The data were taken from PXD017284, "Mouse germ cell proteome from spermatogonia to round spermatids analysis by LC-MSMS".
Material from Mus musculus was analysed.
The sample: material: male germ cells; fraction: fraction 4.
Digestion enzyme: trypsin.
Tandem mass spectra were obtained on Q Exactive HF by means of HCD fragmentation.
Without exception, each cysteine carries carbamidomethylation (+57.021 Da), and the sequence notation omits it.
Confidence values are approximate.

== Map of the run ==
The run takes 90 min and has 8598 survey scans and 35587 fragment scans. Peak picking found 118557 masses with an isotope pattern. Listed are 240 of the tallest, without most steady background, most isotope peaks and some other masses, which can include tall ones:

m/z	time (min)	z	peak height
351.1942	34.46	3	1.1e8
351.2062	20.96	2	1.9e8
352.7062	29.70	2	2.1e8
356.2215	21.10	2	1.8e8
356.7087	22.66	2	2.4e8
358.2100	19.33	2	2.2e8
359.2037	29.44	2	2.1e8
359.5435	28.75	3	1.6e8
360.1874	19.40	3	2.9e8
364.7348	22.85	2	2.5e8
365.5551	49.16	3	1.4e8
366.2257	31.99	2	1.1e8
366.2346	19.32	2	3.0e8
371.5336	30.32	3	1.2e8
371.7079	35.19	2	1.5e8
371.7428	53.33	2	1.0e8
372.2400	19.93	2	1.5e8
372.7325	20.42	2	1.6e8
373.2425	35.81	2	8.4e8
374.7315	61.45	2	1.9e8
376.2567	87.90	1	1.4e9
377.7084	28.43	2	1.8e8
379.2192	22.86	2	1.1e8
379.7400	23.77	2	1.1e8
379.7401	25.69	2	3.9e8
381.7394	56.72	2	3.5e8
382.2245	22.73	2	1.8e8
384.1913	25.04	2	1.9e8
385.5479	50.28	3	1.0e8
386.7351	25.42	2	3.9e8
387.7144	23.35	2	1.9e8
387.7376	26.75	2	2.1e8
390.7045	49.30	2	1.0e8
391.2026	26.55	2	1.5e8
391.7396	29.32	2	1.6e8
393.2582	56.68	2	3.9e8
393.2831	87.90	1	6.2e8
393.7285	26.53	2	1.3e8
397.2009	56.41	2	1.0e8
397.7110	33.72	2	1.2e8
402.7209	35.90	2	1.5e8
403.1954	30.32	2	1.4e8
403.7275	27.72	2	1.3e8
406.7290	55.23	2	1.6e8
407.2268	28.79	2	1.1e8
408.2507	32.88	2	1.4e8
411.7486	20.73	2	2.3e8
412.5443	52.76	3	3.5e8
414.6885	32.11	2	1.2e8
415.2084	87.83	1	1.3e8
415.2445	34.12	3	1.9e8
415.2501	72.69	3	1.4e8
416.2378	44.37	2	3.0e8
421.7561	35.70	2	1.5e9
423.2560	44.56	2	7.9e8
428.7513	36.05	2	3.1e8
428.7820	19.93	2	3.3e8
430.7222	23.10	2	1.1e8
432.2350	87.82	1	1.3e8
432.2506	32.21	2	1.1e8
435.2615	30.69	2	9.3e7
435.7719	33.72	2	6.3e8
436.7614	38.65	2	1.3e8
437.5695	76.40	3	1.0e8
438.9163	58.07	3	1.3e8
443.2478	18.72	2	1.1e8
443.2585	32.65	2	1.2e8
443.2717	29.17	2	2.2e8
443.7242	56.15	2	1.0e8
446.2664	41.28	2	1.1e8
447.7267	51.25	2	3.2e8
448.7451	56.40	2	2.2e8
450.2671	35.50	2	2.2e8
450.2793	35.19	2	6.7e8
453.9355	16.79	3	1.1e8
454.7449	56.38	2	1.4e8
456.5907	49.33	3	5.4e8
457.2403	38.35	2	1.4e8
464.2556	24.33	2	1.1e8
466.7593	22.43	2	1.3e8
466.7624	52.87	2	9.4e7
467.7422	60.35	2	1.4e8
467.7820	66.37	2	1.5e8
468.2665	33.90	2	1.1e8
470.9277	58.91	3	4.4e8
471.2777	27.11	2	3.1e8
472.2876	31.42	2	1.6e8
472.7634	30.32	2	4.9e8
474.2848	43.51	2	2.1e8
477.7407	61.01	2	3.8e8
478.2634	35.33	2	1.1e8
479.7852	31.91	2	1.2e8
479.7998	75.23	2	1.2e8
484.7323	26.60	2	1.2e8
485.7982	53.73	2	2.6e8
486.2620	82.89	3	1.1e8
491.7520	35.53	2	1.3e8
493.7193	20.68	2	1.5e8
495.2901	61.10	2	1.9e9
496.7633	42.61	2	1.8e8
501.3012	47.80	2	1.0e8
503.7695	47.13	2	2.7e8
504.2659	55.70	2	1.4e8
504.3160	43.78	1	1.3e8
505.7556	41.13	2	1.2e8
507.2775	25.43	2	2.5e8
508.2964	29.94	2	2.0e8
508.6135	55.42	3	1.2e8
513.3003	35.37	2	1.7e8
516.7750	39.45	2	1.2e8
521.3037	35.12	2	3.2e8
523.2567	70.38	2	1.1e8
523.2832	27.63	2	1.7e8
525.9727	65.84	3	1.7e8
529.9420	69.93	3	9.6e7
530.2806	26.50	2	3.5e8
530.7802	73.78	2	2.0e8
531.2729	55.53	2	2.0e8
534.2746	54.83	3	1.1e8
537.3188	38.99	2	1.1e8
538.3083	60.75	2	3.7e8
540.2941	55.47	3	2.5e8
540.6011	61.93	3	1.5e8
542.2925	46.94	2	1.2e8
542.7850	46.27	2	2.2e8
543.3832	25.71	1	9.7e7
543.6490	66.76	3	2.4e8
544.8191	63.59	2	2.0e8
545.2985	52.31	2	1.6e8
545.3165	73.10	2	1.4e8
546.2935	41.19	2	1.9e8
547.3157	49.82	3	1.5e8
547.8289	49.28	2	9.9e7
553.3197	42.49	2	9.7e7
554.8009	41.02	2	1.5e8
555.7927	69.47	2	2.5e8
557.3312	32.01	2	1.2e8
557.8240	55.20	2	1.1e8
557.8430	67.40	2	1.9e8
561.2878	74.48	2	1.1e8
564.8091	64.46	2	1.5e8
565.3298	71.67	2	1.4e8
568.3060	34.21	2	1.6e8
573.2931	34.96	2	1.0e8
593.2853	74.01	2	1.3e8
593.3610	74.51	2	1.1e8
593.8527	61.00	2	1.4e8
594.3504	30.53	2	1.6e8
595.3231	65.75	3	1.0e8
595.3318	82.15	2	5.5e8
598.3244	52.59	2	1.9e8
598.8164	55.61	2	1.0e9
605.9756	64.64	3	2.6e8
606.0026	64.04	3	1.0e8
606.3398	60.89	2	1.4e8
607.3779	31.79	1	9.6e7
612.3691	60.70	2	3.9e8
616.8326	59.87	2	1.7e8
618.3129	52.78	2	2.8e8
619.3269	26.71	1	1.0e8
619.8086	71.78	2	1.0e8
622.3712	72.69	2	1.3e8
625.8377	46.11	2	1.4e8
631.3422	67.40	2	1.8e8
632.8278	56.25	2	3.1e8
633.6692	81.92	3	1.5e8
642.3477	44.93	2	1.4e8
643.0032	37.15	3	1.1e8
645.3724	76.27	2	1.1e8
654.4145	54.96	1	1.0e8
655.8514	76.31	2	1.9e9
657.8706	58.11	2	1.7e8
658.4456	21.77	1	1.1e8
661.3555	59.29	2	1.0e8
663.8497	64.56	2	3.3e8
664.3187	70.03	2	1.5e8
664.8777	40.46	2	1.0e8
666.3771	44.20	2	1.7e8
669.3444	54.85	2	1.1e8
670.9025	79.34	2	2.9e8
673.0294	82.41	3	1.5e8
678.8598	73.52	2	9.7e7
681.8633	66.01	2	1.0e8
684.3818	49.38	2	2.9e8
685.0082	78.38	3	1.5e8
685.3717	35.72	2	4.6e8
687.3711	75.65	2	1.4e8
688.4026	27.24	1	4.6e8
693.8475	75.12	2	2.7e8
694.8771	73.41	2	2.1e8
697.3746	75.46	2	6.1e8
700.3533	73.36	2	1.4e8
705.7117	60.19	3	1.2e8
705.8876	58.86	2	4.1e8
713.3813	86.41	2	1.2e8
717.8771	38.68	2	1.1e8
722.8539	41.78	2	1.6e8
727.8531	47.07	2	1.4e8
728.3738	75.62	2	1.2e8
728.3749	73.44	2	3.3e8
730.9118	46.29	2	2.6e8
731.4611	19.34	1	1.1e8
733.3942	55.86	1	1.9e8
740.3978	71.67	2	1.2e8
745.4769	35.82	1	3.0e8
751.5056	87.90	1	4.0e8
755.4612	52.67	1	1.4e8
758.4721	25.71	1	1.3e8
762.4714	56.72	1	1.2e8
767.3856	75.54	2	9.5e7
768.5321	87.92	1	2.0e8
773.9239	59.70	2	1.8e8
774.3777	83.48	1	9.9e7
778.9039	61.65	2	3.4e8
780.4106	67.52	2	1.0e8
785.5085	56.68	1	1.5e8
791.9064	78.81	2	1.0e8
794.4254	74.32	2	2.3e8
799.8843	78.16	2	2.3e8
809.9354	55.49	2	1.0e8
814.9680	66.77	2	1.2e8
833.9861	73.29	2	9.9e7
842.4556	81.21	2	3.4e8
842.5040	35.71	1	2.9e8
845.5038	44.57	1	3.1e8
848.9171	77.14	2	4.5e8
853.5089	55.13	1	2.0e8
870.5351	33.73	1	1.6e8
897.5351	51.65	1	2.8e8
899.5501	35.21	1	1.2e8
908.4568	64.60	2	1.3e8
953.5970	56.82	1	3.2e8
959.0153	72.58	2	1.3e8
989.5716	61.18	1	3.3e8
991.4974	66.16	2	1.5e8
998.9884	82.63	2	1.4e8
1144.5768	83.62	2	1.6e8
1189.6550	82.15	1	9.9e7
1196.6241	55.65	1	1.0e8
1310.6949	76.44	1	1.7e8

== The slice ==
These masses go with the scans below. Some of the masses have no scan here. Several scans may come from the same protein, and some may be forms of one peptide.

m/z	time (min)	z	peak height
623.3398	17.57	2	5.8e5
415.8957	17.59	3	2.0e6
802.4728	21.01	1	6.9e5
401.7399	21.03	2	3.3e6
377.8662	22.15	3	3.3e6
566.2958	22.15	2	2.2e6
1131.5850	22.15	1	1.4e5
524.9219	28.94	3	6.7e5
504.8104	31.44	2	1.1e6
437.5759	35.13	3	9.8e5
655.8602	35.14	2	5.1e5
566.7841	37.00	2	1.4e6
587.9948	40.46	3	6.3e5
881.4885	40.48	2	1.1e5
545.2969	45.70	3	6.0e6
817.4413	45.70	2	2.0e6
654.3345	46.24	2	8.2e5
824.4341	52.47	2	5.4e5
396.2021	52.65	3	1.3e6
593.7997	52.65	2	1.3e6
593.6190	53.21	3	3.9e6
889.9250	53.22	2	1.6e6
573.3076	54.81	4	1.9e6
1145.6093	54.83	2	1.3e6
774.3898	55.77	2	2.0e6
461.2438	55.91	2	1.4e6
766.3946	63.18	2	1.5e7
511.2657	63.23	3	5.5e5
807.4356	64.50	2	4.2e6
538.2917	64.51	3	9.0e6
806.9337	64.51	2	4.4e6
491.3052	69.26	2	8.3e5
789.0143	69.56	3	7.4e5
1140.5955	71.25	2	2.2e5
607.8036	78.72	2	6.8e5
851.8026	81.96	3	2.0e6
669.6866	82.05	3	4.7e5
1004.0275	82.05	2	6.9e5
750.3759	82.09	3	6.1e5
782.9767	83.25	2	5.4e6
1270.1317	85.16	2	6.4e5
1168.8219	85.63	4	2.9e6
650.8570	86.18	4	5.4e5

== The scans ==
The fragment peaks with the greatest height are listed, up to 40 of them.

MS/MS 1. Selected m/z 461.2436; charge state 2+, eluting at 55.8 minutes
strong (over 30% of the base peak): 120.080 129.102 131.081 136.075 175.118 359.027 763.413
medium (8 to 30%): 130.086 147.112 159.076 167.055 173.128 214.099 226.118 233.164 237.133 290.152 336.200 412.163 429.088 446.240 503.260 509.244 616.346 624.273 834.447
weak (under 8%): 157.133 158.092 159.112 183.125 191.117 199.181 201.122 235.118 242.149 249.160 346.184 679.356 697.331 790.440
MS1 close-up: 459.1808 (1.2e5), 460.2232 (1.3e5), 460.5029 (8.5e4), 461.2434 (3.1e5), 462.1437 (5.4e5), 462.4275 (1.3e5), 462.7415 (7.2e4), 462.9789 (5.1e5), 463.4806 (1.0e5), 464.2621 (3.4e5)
Putative peptide: no reliable match

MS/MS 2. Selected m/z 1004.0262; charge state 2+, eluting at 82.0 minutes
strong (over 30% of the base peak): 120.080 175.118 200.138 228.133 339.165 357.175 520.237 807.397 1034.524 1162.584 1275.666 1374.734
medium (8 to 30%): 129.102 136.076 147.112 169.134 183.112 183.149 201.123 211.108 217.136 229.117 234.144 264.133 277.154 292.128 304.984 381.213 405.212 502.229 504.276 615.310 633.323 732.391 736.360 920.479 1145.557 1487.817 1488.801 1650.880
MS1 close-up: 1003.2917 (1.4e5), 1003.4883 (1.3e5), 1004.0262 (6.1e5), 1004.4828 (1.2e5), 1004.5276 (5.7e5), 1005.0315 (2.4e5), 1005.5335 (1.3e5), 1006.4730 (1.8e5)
Putative peptide: EVQYIVLQNIATMSIER 99%
Annotated peaks: 136.076 Y immonium | 175.118 y1 | 200.138 internal VQ-CO | 201.123 a2 | 211.108 b2-H2O | 228.133 internal VQ | 229.117 b2 | 264.133 internal QY-CO | 277.154 internal YI | 292.128 internal QY | 339.165 b3-H2O | 357.175 b3 | 405.212 internal QYI | 502.229 b4-H2O | 504.276 y4 | 520.237 b4 | 615.310 b5-H2O | 633.323 b5 | 732.391 b6 | 736.360 y6 | 807.397 y7 | 920.479 y8 | 1034.524 y9 | 1145.557 y10-NH3 | 1162.584 y10 | 1275.666 y11 | 1374.734 y12 | 1487.817 y13 | 1650.880 y14

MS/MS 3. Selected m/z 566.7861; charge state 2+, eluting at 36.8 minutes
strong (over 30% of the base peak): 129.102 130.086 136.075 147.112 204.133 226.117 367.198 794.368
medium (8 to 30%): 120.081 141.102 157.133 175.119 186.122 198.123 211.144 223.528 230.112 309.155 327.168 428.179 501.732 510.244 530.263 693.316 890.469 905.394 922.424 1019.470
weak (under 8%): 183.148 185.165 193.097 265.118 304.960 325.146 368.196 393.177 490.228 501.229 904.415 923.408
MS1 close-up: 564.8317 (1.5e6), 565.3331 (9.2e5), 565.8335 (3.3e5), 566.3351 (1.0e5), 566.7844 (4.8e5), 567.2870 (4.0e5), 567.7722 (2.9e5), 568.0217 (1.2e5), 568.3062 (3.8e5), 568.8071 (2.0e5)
Putative peptide: IPQTYYYGK 99%
Annotated peaks: 129.102 y1-H2O | 130.086 y1-NH3 | 136.075 Y immonium | 147.112 y1 | 183.148 a2 | 186.122 y2-H2O | 198.123 internal PQ-CO | 204.133 y2 | 211.144 b2 | 226.117 internal PQ | 230.112 internal QT | 265.118 internal TY | 367.198 y3 | 393.177 internal QTY | 428.179 internal TYY | 490.228 internal PQTY | 501.732 y8-NH3++ | 510.244 y8++ | 530.263 y4 | 693.316 y5 | 794.368 y6 | 904.415 y7-H2O | 905.394 y7-NH3 | 922.424 y7 | 1019.470 y8

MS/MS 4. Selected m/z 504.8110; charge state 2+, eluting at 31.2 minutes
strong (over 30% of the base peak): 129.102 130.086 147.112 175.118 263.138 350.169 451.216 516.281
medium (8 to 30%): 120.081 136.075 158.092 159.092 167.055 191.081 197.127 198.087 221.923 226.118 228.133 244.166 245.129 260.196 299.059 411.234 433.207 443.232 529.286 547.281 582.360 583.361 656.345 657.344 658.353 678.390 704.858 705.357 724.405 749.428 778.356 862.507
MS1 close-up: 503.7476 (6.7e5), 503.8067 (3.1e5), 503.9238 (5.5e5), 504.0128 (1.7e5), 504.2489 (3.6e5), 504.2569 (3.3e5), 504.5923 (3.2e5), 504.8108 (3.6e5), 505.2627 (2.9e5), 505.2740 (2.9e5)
Putative peptide: VLRPPDAIK 90%
Annotated peaks: 129.102 y1-H2O | 130.086 y1-NH3 | 147.112 y1 | 260.196 y2 | 678.390 b6 | 749.428 b7 | 862.507 b8

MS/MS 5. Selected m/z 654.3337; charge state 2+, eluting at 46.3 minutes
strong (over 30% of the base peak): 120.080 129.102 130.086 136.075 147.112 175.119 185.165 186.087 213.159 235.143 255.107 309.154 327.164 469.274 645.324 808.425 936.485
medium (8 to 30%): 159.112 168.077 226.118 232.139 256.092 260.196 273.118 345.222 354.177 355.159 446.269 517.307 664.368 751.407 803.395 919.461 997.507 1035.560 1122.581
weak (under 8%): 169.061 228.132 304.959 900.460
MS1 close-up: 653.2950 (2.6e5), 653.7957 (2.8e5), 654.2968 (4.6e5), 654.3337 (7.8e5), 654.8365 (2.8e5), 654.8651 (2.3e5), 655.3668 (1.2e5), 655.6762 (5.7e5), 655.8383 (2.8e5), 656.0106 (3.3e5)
Putative peptide: QGSVQGSFATLGR 99%
Annotated peaks: 120.080 F immonium | 168.077 b2-H2O | 169.061 b2-NH3 | 175.119 y1 | 186.087 b2 | 228.132 internal VQ | 232.139 y2 | 255.107 b3-H2O | 256.092 b3-NH3 | 273.118 b3 | 345.222 y3 | 354.177 b4-H2O | 355.159 b4-NH3 | 446.269 y4 | 517.307 y5 | 645.324 p-H2O++ | 664.368 y6 | 751.407 y7 | 808.425 y8 | 919.461 y9-NH3 | 936.485 y9 | 1035.560 y10 | 1122.581 y11

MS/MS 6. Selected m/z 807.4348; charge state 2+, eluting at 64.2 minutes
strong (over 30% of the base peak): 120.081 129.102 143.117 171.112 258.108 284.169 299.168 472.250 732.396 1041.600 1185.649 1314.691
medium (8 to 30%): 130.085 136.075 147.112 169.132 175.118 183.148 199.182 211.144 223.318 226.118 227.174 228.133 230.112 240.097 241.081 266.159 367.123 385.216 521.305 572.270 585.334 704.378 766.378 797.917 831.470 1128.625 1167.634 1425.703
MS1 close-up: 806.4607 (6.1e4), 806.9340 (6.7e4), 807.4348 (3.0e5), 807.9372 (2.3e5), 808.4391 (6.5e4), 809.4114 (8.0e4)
Putative peptide: AVQEGSPLVFLSTHK selected as M+1 99%
Annotated peaks: 120.081 F immonium | 129.102 y1-H2O | 130.085 y1-NH3 | 143.117 a2 | 147.112 y1 | 171.112 b2 | 183.148 internal PL-CO | 211.144 internal PL | 228.133 internal VQ | 230.112 internal QE-CO | 240.097 internal QE-H2O | 258.108 internal QE | 266.159 y2-H2O | 284.169 y2 | 299.168 b3 | 385.216 y3 | 472.250 y4 | 521.305 y9++ | 572.270 b6 | 585.334 y5 | 732.396 y6 | 797.917 p-H2O++ | 831.470 y7 | 1041.600 y9 | 1128.625 y10 | 1167.634 y11-H2O | 1185.649 y11 | 1314.691 y12 | 1425.703 y13-NH3

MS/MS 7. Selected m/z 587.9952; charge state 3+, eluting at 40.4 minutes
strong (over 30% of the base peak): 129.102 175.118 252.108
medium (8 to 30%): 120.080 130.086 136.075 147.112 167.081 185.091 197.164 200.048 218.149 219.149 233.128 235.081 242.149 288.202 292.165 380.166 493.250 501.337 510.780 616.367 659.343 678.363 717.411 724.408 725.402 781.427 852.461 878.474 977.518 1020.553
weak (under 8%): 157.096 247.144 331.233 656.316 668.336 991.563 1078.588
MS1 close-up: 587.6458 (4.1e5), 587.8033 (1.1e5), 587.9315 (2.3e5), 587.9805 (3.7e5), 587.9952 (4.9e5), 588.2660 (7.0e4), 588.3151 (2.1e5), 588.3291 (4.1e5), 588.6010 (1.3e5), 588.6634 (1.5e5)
Putative peptide: KLLQMQPAQHGEIIR 90%
Annotated peaks: 175.118 y1 | 288.202 y2 | 510.780 y9++ | 724.408 y6 | 725.402 b6-NH3 | 852.461 y7 | 1020.553 y9

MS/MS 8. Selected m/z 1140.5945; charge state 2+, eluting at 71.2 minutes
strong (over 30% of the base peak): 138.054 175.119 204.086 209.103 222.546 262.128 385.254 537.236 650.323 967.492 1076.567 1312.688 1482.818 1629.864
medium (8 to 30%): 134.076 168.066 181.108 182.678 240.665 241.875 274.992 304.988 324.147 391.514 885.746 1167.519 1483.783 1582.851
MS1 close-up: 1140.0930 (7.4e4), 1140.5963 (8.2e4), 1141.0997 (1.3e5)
Putative peptide: HAAQELFGIHVAEVTYQPLR selected as M+1 90%
Annotated peaks: 175.119 y1 | 181.108 a2 | 209.103 b2 | 262.128 b3-H2O | 385.254 y3 | 537.236 b5 | 650.323 b6 | 967.492 b9 | 1076.567 y9 | 1312.688 y11 | 1482.818 y13 | 1629.864 y14

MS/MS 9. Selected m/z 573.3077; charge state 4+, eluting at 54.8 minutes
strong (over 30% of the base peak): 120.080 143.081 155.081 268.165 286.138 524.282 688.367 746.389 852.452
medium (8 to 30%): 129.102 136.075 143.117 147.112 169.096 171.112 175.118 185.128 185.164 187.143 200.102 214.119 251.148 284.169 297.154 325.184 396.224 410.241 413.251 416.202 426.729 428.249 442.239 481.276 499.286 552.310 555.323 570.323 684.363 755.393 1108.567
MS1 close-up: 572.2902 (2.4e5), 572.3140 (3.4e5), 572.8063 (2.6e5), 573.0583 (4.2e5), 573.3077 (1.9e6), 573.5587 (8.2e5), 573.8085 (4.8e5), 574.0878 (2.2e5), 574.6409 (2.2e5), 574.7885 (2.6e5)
Putative peptide: AAATLAAVSGTPGLGAQPAELGTHK selected as M+1 99%
Annotated peaks: 129.102 y1-H2O | 143.081 b2 | 143.117 internal AV-CO | 147.112 y1 | 155.081 internal PG | 169.096 internal PA | 171.112 internal AV | 185.128 internal LA | 200.102 internal AQ | 214.119 b3 | 268.165 internal PGL | 284.169 y2 | 297.154 b4-H2O | 325.184 internal PGLG | 396.224 internal PGLGA | 410.241 b5-H2O | 426.729 y8++ | 428.249 b5 | 442.239 y4 | 481.276 b6-H2O | 499.286 b6 | 524.282 internal PGLGAQ | 552.310 b7-H2O | 555.323 y5 | 570.323 b7 | 684.363 y6 | 688.367 y14++ | 755.393 y7 | 852.452 y8 | 1108.567 y11

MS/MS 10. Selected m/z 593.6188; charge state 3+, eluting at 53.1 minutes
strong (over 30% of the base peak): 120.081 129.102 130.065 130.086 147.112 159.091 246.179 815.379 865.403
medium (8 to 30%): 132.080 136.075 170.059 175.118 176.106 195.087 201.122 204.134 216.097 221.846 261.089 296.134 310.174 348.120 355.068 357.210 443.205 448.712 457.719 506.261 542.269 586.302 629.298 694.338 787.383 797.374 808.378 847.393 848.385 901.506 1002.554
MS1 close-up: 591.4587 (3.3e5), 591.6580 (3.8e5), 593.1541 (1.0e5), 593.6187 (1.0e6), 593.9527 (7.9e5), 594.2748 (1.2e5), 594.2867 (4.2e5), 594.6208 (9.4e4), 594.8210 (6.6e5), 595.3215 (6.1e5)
Putative peptide: FTGHVSWVGNTSMEVK 99%
Annotated peaks: 120.081 F immonium | 129.102 y1-H2O | 130.086 y1-NH3 | 147.112 y1 | 159.091 W immonium | 195.087 internal GH | 216.097 internal NT | 246.179 y2 | 261.089 internal ME | 296.134 internal TGH | 348.120 internal SME | 357.210 y3-H2O | 443.205 b4 | 506.261 y4 | 542.269 b5 | 629.298 b6 | 694.338 y6 | 787.383 a7 | 797.374 b7-H2O | 808.378 y7 | 815.379 b7 | 847.393 y8-H2O | 848.385 y8-NH3 | 865.403 y8

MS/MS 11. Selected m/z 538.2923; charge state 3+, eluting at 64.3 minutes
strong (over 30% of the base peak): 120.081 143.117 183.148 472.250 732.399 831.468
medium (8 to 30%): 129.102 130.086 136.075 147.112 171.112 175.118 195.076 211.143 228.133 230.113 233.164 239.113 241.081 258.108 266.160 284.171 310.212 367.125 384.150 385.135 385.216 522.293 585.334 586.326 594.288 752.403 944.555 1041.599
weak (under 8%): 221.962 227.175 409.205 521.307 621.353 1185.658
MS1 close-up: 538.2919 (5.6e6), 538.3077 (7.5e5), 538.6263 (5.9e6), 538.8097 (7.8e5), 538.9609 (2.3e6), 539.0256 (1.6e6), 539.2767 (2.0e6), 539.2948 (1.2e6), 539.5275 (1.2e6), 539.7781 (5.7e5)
Putative peptide: AVQEGSPLVFLSTHK 99%
Annotated peaks: 120.081 F immonium | 129.102 y1-H2O | 130.086 y1-NH3 | 143.117 a2 | 147.112 y1 | 171.112 b2 | 183.148 internal PL-CO | 211.143 internal PL | 228.133 internal VQ | 230.113 internal QE-CO | 239.113 internal TH | 258.108 internal QE | 266.160 y2-H2O | 284.171 y2 | 310.212 internal PLV | 385.216 y3 | 472.250 y4 | 521.307 y9++ | 585.334 y5 | 732.399 y6 | 831.468 y7 | 944.555 y8 | 1041.599 y9 | 1185.658 y11

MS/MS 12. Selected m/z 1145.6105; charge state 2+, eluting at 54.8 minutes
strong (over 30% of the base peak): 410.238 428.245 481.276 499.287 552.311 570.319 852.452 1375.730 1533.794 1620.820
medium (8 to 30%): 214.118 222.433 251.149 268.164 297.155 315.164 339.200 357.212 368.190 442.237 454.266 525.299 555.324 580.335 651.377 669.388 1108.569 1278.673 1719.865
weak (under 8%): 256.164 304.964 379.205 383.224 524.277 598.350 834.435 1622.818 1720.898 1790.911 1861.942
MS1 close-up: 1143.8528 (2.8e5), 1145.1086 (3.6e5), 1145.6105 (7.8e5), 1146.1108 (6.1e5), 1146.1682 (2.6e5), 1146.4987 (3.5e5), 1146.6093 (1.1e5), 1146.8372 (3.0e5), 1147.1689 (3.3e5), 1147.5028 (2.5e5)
Putative peptide: AAATLAAVSGTPGLGAQPAELGTHK selected as M+1 99%
Annotated peaks: 214.118 b3 | 256.164 internal LAA | 268.164 internal PGL | 297.155 b4-H2O | 315.164 b4 | 357.212 internal AATL | 368.190 y3-NH3 | 410.238 b5-H2O | 428.245 b5 | 442.237 y4 | 481.276 b6-H2O | 499.287 b6 | 524.277 internal PGLGAQ | 552.311 b7-H2O | 555.324 y5 | 570.319 b7 | 651.377 b8-H2O | 669.388 b8 | 834.435 y8-H2O | 852.452 y8 | 1108.569 y11 | 1278.673 y13 | 1375.730 y14 | 1533.794 y16 | 1620.820 y17 | 1719.865 y18 | 1790.911 y19 | 1861.942 y20

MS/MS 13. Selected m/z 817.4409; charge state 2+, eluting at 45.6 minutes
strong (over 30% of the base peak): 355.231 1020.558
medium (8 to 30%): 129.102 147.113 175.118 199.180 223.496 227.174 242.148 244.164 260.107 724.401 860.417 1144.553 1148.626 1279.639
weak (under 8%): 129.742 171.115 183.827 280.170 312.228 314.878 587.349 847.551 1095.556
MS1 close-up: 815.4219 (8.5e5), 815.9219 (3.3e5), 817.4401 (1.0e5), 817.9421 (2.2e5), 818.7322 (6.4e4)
Relative to scan 7, this peptide measures about 128.10 Da lighter. The peaks in common include that scan's y1, y6 and y9.
Putative peptide: LLQMQPAQHGEIIR 99%
Annotated peaks: 175.118 y1 | 199.180 a2 | 227.174 b2 | 242.148 internal LQ | 260.107 internal QM | 355.231 b3 | 587.349 y5 | 724.401 y6 | 1020.558 y9 | 1148.626 y10 | 1279.639 y11

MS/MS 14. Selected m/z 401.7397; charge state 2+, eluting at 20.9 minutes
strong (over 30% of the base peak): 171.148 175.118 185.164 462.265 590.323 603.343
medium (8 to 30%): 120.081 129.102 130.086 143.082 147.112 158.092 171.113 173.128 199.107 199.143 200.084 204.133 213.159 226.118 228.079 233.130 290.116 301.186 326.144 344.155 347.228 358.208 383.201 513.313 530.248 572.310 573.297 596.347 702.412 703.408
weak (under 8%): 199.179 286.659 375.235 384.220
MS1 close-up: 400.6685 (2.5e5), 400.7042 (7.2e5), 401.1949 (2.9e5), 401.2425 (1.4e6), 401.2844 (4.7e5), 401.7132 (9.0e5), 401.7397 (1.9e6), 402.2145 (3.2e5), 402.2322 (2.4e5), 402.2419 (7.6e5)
Putative peptide: VIQSSLR 99%
Annotated peaks: 158.092 y1-NH3 | 175.118 y1 | 185.164 a2 | 213.159 b2 | 286.659 y5-H2O++ | 358.208 y3-NH3 | 375.235 y3 | 462.265 y4 | 572.310 y5-H2O | 573.297 y5-NH3 | 590.323 y5 | 703.408 y6

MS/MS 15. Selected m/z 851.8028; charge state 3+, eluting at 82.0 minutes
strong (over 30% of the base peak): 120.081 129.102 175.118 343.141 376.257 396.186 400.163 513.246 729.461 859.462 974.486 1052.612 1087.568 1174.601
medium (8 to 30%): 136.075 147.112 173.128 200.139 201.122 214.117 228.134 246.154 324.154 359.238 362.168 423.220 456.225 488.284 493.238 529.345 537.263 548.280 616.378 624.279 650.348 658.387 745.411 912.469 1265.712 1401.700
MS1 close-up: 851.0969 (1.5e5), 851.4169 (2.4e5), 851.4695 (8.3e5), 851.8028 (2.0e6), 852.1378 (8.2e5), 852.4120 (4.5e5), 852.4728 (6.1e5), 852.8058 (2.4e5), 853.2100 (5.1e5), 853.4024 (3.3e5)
Putative peptide: KLGGLFLPPEVNLSLDNSEGILAR selected as M+1 99%
Annotated peaks: 120.081 F immonium | 173.128 internal LS-CO | 175.118 y1 | 200.139 internal NL-CO | 201.122 internal LS | 214.117 internal VN | 228.134 internal NL | 246.154 y2 | 324.154 internal PPE | 359.238 y3 | 423.220 internal PPEV | 529.345 y5 | 537.263 internal PPEVN | 616.378 b6 | 650.348 internal PPEVNL | 658.387 y6 | 729.461 b7 | 745.411 y7 | 859.462 y8 | 912.469 y17++ | 974.486 y9 | 1052.612 b10 | 1087.568 y10 | 1174.601 y11 | 1265.712 b12

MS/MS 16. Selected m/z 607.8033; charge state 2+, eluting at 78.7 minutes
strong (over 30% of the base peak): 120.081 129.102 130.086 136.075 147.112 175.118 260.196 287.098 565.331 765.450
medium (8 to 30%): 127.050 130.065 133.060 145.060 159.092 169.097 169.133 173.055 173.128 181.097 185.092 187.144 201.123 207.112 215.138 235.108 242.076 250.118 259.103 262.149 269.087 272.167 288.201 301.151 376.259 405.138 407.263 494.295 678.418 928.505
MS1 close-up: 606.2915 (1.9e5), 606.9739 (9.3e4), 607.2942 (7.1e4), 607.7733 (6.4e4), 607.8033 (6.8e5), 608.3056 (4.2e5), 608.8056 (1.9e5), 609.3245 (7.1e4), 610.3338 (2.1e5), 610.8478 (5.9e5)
Putative peptide: N[Deamidated]GNYSLASFLK 98%
Annotated peaks: 120.081 F immonium | 129.102 y1-H2O | 130.086 y1-NH3 | 136.075 Y immonium | 145.060 a2 | 147.112 y1 | 173.055 b2 | 173.128 internal SL-CO | 201.123 internal SL | 207.112 internal SF-CO | 235.108 internal SF | 259.103 a3 | 260.196 y2 | 269.087 b3-H2O | 287.098 b3 | 407.263 y3 | 494.295 y4 | 565.331 y5 | 678.418 y6 | 765.450 y7 | 928.505 y8

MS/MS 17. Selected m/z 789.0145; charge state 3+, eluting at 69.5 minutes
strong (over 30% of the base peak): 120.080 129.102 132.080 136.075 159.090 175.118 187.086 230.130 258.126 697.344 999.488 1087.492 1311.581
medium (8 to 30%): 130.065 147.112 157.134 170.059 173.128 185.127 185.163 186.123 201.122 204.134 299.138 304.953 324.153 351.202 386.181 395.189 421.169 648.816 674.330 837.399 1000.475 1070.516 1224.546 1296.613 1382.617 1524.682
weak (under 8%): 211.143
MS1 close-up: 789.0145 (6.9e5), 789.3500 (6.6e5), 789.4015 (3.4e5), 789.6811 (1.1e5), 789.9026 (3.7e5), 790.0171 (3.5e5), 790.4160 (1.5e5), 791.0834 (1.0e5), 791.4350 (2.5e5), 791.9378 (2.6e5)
Putative peptide: AWQEYYAAASHSYYWNAQR 98%
Annotated peaks: 136.075 Y immonium | 159.090 W immonium | 175.118 y1 | 230.130 a2 | 258.126 b2 | 386.181 b3 | 421.169 internal QEY | 674.330 y5 | 837.399 y6 | 1087.492 y8 | 1224.546 y9 | 1311.581 y10 | 1382.617 y11 | 1524.682 y13

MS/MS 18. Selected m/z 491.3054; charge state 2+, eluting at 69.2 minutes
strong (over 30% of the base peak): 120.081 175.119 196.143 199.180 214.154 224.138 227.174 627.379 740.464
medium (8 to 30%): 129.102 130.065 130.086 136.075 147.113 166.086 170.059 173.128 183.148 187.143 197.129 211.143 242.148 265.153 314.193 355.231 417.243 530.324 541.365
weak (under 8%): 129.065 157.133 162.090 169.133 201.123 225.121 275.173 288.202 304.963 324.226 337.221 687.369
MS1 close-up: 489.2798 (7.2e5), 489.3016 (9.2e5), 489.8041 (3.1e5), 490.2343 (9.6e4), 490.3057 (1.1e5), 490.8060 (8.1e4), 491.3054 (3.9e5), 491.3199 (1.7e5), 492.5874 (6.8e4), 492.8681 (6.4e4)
Putative peptide: QLLPLLER 99%
Annotated peaks: 175.119 y1 | 214.154 a2 | 224.138 b2-H2O | 225.121 b2-NH3 | 242.148 b2 | 314.193 y5++ | 324.226 internal LLP | 337.221 b3-H2O | 355.231 b3 | 417.243 y3 | 530.324 y4 | 627.379 y5 | 740.464 y6

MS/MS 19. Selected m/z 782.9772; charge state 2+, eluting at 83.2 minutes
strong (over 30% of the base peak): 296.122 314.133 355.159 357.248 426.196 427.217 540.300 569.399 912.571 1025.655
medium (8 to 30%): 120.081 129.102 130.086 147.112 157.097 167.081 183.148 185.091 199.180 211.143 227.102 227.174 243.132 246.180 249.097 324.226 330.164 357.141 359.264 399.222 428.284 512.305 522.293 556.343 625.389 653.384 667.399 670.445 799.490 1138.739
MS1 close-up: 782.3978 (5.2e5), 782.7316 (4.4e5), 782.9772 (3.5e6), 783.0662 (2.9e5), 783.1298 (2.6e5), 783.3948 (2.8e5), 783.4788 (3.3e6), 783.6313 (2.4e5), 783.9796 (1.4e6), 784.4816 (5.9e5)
Putative peptide: PSELLLLETPLIVK 99%
Annotated peaks: 129.102 y1-H2O | 130.086 y1-NH3 | 147.112 y1 | 157.097 a2 | 167.081 b2-H2O | 183.148 internal PL-CO | 185.091 b2 | 199.180 internal LL-CO | 211.143 internal PL | 227.174 internal LL | 243.132 internal EL | 246.180 y2 | 296.122 b3-H2O | 314.133 b3 | 324.226 internal PLI | 330.164 internal SEL | 359.264 y3 | 399.222 a4 | 427.217 b4 | 512.305 a5 | 522.293 b5-H2O | 540.300 b5 | 569.399 y5 | 625.389 a6 | 653.384 b6 | 670.445 y6 | 799.490 y7 | 912.571 y8 | 1025.655 y9 | 1138.739 y10

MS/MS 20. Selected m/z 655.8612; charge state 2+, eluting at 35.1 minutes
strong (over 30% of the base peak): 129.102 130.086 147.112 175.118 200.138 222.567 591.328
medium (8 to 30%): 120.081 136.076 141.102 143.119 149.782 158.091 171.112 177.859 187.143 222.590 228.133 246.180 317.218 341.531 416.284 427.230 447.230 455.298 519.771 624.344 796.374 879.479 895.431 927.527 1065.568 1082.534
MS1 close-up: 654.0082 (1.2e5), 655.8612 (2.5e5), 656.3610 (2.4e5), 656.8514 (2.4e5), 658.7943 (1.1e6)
Putative peptide: TPGQHGAFVVAVK 99%
Annotated peaks: 120.081 F immonium | 129.102 y1-H2O | 130.086 y1-NH3 | 147.112 y1 | 171.112 a2 | 228.133 a3 | 246.180 y2 | 317.218 y3 | 416.284 y4 | 796.374 b8 | 895.431 b9 | 927.527 y9 | 1065.568 b11

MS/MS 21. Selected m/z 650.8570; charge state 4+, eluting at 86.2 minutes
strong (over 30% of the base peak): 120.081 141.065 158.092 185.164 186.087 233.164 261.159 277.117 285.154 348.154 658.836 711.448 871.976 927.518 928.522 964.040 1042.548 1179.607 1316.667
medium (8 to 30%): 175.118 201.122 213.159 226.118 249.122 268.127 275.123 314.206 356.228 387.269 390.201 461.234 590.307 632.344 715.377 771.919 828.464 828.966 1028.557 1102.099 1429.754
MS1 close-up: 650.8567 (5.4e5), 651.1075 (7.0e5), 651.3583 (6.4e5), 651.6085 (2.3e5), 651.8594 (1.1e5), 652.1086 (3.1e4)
Putative peptide: NAVLFEAISLIIHHDSEPNLLVR 99%
Annotated peaks: 120.081 F immonium | 158.092 a2 | 175.118 y1 | 185.164 internal VL-CO | 186.087 b2 | 201.122 internal IS | 213.159 internal VL | 233.164 internal LF-CO | 249.122 internal FE-CO | 261.159 internal LF | 268.127 b3-NH3 | 275.123 internal HH | 277.117 internal FE | 285.154 b3 | 314.206 internal ISL | 348.154 internal FEA | 356.228 y6++ | 387.269 y3 | 390.201 internal LFE | 461.234 internal LFEA | 590.307 y10++ | 658.836 y11++ | 711.448 y6 | 715.377 y12++ | 771.919 y13++ | 828.464 y14++ | 828.966 y14++ M+1 | 871.976 y15++ | 927.518 y8 | 928.522 y16++ | 964.040 y17++ | 1028.557 y18++ | 1042.548 y9 | 1102.099 y19++ | 1179.607 y10 | 1316.667 y11 | 1429.754 y12

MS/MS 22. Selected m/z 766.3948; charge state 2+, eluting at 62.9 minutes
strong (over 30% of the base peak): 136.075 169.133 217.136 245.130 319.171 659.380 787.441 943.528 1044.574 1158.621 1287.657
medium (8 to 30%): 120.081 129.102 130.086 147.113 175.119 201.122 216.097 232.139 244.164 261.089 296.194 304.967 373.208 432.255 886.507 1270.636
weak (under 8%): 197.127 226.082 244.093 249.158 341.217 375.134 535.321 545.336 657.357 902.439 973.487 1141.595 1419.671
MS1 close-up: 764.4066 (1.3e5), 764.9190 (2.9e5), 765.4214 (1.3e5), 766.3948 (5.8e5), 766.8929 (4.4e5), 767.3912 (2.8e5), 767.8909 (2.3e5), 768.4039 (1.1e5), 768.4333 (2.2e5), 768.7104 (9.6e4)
Putative peptide: IMENTGVQNLLSGR 99%
Annotated peaks: 175.119 y1 | 201.122 internal LS | 216.097 internal NT | 217.136 a2 | 226.082 internal EN-H2O | 232.139 y2 | 244.093 internal EN | 245.130 b2 | 261.089 internal ME | 319.171 y3 | 341.217 internal NLL | 375.134 internal MEN | 432.255 y4 | 545.336 y5 | 659.380 y6 | 787.441 y7 | 886.507 y8 | 943.528 y9 | 1044.574 y10 | 1141.595 y11-NH3 | 1158.621 y11 | 1270.636 y12-NH3 | 1287.657 y12

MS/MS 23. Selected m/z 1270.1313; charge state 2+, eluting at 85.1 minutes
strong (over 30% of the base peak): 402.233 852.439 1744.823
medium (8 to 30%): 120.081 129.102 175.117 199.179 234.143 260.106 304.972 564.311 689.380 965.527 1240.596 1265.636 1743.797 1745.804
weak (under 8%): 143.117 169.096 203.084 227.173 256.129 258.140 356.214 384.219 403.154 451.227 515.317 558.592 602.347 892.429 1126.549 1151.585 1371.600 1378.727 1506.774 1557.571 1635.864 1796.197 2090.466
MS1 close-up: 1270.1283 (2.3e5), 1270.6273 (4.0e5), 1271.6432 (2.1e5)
Putative peptide: LLEEGSFQEQINWIYSSLPASK 99%
Annotated peaks: 120.081 F immonium | 129.102 y1-H2O | 169.096 internal PA | 199.179 a2 | 227.173 b2 | 234.143 y2 | 256.129 internal PAS | 356.214 b3 | 384.219 y4-H2O | 402.233 y4 | 515.317 y5 | 602.347 y6 | 689.380 y7 | 852.439 y8 | 965.527 y9 | 1151.585 y10 | 1265.636 y11 | 1378.727 y12 | 1506.774 y13

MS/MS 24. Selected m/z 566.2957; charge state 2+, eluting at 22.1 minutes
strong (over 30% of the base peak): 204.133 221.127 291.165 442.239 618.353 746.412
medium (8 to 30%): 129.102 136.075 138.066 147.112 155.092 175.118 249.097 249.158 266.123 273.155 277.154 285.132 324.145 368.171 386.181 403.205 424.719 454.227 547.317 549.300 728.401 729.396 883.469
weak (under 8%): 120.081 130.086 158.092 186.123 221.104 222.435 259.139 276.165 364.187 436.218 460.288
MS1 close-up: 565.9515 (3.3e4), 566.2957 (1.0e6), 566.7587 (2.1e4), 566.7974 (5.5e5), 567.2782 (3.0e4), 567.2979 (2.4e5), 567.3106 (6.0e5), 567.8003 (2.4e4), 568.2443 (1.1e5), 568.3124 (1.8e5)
Putative peptide: TFHQASALTR 99%
Annotated peaks: 120.081 F immonium | 158.092 y1-NH3 | 175.118 y1 | 221.127 a2 | 259.139 y2-NH3 | 266.123 internal HQ | 276.165 y2 | 285.132 internal FH | 368.171 b3-H2O | 386.181 b3 | 442.239 y8++ | 460.288 y4 | 547.317 y5 | 618.353 y6 | 728.401 y7-H2O | 746.412 y7 | 883.469 y8

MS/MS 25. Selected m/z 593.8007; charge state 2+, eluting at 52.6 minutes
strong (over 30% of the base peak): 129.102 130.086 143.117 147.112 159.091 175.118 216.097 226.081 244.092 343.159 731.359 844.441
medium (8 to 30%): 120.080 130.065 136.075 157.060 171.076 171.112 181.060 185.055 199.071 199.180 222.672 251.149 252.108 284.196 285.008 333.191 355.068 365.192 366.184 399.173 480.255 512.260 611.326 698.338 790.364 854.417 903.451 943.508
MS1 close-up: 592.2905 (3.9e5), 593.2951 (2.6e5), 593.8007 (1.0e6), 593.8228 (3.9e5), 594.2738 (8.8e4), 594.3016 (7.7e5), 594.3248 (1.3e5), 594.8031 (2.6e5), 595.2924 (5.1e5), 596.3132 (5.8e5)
Putative peptide: NEVLHNFWK 99%
Annotated peaks: 120.080 F immonium | 129.102 y1-H2O | 130.086 y1-NH3 | 147.112 y1 | 159.091 W immonium | 216.097 a2 | 226.081 b2-H2O | 244.092 b2 | 251.149 internal LH | 252.108 internal HN | 333.191 y2 | 343.159 b3 | 365.192 internal LHN | 366.184 y5++ | 399.173 internal HNF | 480.255 y3 | 512.260 internal LHNF | 731.359 y5 | 844.441 y6 | 854.417 b7 | 943.508 y7

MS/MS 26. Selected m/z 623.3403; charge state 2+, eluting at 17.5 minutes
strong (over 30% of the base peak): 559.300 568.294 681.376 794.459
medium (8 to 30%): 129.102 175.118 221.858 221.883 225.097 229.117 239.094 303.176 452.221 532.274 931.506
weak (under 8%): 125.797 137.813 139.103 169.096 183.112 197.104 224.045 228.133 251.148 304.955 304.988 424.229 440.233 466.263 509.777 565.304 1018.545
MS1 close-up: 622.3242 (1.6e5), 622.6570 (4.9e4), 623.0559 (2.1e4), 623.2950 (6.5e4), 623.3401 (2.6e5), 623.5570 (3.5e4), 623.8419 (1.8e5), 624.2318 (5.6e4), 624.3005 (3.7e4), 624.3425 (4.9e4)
Putative peptide: LNSHLIQHQR 99%
Annotated peaks: 175.118 y1 | 197.104 internal SH-CO | 225.097 internal SH | 228.133 b2 | 251.148 internal HL | 303.176 y2 | 424.229 a4 | 440.233 y3 | 452.221 b4 | 466.263 y7++ | 509.777 y8++ | 565.304 b5 | 568.294 y4 | 681.376 y5 | 794.459 y6 | 931.506 y7 | 1018.545 y8

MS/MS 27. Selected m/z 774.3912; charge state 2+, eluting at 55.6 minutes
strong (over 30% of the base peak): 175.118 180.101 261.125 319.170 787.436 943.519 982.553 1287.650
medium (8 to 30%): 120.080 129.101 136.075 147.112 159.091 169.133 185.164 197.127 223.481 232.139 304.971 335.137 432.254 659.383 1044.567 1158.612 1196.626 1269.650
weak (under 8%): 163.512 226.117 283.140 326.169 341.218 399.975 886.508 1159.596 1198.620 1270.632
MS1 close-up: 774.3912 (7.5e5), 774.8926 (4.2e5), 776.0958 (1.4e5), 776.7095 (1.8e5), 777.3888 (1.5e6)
Compared with scan 22, the neutral mass is about 15.99 Da heavier. Shared peaks include that scan's y4, y6, y7, y8, y9, y10, y11 and y12. Moved by the same mass: that scan's b2 to 261.125.
Putative peptide: IM[Oxidation]ENTGVQNLLSGR 99%
Annotated peaks: 175.118 y1 | 197.127 b2-CH4SO | 232.139 y2 | 261.125 b2 | 319.170 y3 | 326.169 b3-CH4SO | 341.218 internal NLL | 432.254 y4 | 659.383 y6 | 787.436 y7 | 886.508 y8 | 943.519 y9 | 1044.567 y10 | 1158.612 y11 | 1269.650 y12-H2O | 1270.632 y12-NH3 | 1287.650 y12

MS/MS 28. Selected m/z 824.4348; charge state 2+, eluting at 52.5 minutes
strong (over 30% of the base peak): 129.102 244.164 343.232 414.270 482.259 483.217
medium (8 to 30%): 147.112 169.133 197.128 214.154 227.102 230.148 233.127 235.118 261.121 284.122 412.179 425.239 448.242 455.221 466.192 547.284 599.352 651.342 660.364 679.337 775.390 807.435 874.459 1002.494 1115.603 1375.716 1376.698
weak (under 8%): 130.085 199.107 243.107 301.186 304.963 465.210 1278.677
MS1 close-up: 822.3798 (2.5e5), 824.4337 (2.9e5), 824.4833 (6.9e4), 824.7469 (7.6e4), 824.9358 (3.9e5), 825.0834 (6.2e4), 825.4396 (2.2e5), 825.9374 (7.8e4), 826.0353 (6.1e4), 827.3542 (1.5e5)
Putative peptide: unknown

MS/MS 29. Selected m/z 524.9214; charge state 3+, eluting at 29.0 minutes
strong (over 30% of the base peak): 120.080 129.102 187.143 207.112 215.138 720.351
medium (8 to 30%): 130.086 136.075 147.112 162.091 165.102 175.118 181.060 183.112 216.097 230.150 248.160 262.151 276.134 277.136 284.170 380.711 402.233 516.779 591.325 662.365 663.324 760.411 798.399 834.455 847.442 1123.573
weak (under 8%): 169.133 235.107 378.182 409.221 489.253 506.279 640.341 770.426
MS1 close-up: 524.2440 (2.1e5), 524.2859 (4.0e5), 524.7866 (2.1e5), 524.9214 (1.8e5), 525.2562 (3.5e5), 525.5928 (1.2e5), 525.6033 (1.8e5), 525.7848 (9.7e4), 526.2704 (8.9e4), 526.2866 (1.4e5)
Putative peptide: SFSQTSCLIQHHK 90%
Annotated peaks: 120.080 F immonium | 129.102 y1-H2O | 130.086 y1-NH3 | 147.112 y1 | 207.112 a2 | 235.107 b2 | 284.170 y2 | 662.365 y5 | 1123.573 y9

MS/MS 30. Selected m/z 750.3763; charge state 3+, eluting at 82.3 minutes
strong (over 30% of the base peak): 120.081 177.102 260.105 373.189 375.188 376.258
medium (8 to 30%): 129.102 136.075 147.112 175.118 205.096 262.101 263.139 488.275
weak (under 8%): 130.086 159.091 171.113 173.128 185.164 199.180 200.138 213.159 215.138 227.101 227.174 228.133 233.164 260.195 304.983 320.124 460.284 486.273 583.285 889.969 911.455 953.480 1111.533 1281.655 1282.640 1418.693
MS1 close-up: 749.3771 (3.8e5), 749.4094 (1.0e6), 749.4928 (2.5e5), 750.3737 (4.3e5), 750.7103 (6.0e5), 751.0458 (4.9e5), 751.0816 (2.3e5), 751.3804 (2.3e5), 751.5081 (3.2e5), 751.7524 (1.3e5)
Putative peptide: GFSPESLIHGIAESQLCYIK 90%
Annotated peaks: 120.081 F immonium | 129.102 y1-H2O | 130.086 y1-NH3 | 136.075 Y immonium | 147.112 y1 | 177.102 a2 | 205.096 b2 | 260.195 y2 | 583.285 y4 | 911.455 y7 | 1111.533 y9 | 1281.655 y11 | 1418.693 y12

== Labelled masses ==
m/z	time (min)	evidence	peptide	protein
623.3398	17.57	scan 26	LNSHLIQHQR	Znf655
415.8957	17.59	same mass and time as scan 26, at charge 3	LNSHLIQHQR	Znf655
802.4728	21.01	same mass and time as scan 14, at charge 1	VIQSSLR	Sfmbt2
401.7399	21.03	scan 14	VIQSSLR	Sfmbt2
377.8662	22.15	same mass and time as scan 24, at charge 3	TFHQASALTR	Znf655
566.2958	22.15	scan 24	TFHQASALTR	Znf655
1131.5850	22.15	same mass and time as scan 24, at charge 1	TFHQASALTR	Znf655
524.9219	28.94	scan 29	SFSQTSCLIQHHK	Znf655
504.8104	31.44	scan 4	VLRPPDAIK	Sfmbt2
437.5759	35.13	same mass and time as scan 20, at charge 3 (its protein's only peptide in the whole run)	TPGQHGAFVVAVK	Hmg20b (rests on one peptide)
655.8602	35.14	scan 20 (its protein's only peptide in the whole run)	TPGQHGAFVVAVK	Hmg20b (rests on one peptide)
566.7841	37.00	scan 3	IPQTYYYGK	a variant or close relative of Sfmbt2
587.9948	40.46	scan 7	KLLQMQPAQHGEIIR	Ap3b1
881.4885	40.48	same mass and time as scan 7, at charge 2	KLLQMQPAQHGEIIR	Ap3b1
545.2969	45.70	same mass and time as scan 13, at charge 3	LLQMQPAQHGEIIR	Ap3b1
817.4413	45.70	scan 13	LLQMQPAQHGEIIR	Ap3b1
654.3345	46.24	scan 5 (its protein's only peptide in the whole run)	QGSVQGSFATLGR	Rnf6 (rests on one peptide)
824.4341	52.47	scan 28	unlabelled	-
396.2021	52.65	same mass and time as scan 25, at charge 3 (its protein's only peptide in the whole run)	NEVLHNFWK	Taf1b (rests on one peptide)
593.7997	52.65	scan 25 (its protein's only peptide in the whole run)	NEVLHNFWK	Taf1b (rests on one peptide)
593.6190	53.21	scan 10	FTGHVSWVGNTSMEVK	Acot9
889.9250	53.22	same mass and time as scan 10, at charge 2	FTGHVSWVGNTSMEVK	Acot9
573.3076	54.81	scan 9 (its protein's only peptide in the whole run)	AAATLAAVSGTPGLGAQPAELGTHK selected as M+1	Irf2bp2 (rests on one peptide)
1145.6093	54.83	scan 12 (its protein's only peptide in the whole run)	AAATLAAVSGTPGLGAQPAELGTHK selected as M+1	Irf2bp2 (rests on one peptide)
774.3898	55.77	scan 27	IM[Oxidation]ENTGVQNLLSGR	Gpat2
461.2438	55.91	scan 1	unlabelled	-
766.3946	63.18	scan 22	IMENTGVQNLLSGR	Gpat2
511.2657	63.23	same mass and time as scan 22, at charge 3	IMENTGVQNLLSGR	Gpat2
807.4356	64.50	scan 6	AVQEGSPLVFLSTHK selected as M+1	Gpat2
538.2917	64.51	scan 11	AVQEGSPLVFLSTHK	Gpat2
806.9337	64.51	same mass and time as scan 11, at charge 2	AVQEGSPLVFLSTHK	Gpat2
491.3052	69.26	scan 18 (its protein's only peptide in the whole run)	QLLPLLER	Tango6 (rests on one peptide)
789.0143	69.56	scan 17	AWQEYYAAASHSYYWNAQR	Ddx20
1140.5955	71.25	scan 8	HAAQELFGIHVAEVTYQPLR selected as M+1	Ciao3
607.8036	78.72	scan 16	N[Deamidated]GNYSLASFLK	Dock11
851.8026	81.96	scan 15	KLGGLFLPPEVNLSLDNSEGILAR selected as M+1	Gpat2
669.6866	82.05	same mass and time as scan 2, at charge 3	EVQYIVLQNIATMSIER	Ap3b1
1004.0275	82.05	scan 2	EVQYIVLQNIATMSIER	Ap3b1
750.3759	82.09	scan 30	GFSPESLIHGIAESQLCYIK	Dock11
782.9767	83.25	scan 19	PSELLLLETPLIVK	Ahctf1
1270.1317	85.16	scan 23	LLEEGSFQEQINWIYSSLPASK	Ddx20
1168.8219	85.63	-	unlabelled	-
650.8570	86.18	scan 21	NAVLFEAISLIIHHDSEPNLLVR	Ap2a2

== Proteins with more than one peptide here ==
- Scans 2, 7 and 13: 3 peptides of AP-3 complex subunit beta-1 (Ap3b1, Q9Z1T1). These scans cover residues 349-365 and 468-482 of its 1105 residues.
- Scans 3, 4 and 14: 3 peptides of Scm-like with four MBT domains protein 2 (Sfmbt2, Q5DTW2) or of its close relatives.
- Scans 6, 11, 15, 22 and 27: 3 peptides of Glycerol-3-phosphate acyltransferase 2, mitochondrial (Gpat2, Q14DK4). These scans cover residues 114-127, 192-206 and 245-268 of its 801 residues.
- Scans 16 and 30: 2 peptides of Dedicator of cytokinesis protein 11 (Dock11, A2AF47). These scans cover residues 443-462 and 1022-1032 of its 2073 residues.
- Scans 17 and 23: 2 peptides of Probable ATP-dependent RNA helicase DDX20 (Ddx20, Q9JJY4). These scans cover residues 217-238 and 784-802 of its 825 residues.
- Scans 24, 26 and 29: 3 peptides of Zinc finger protein 655 (Znf655, Q9CZP3). These scans cover residues 251-260, 422-431 and 447-459 of its 541 residues.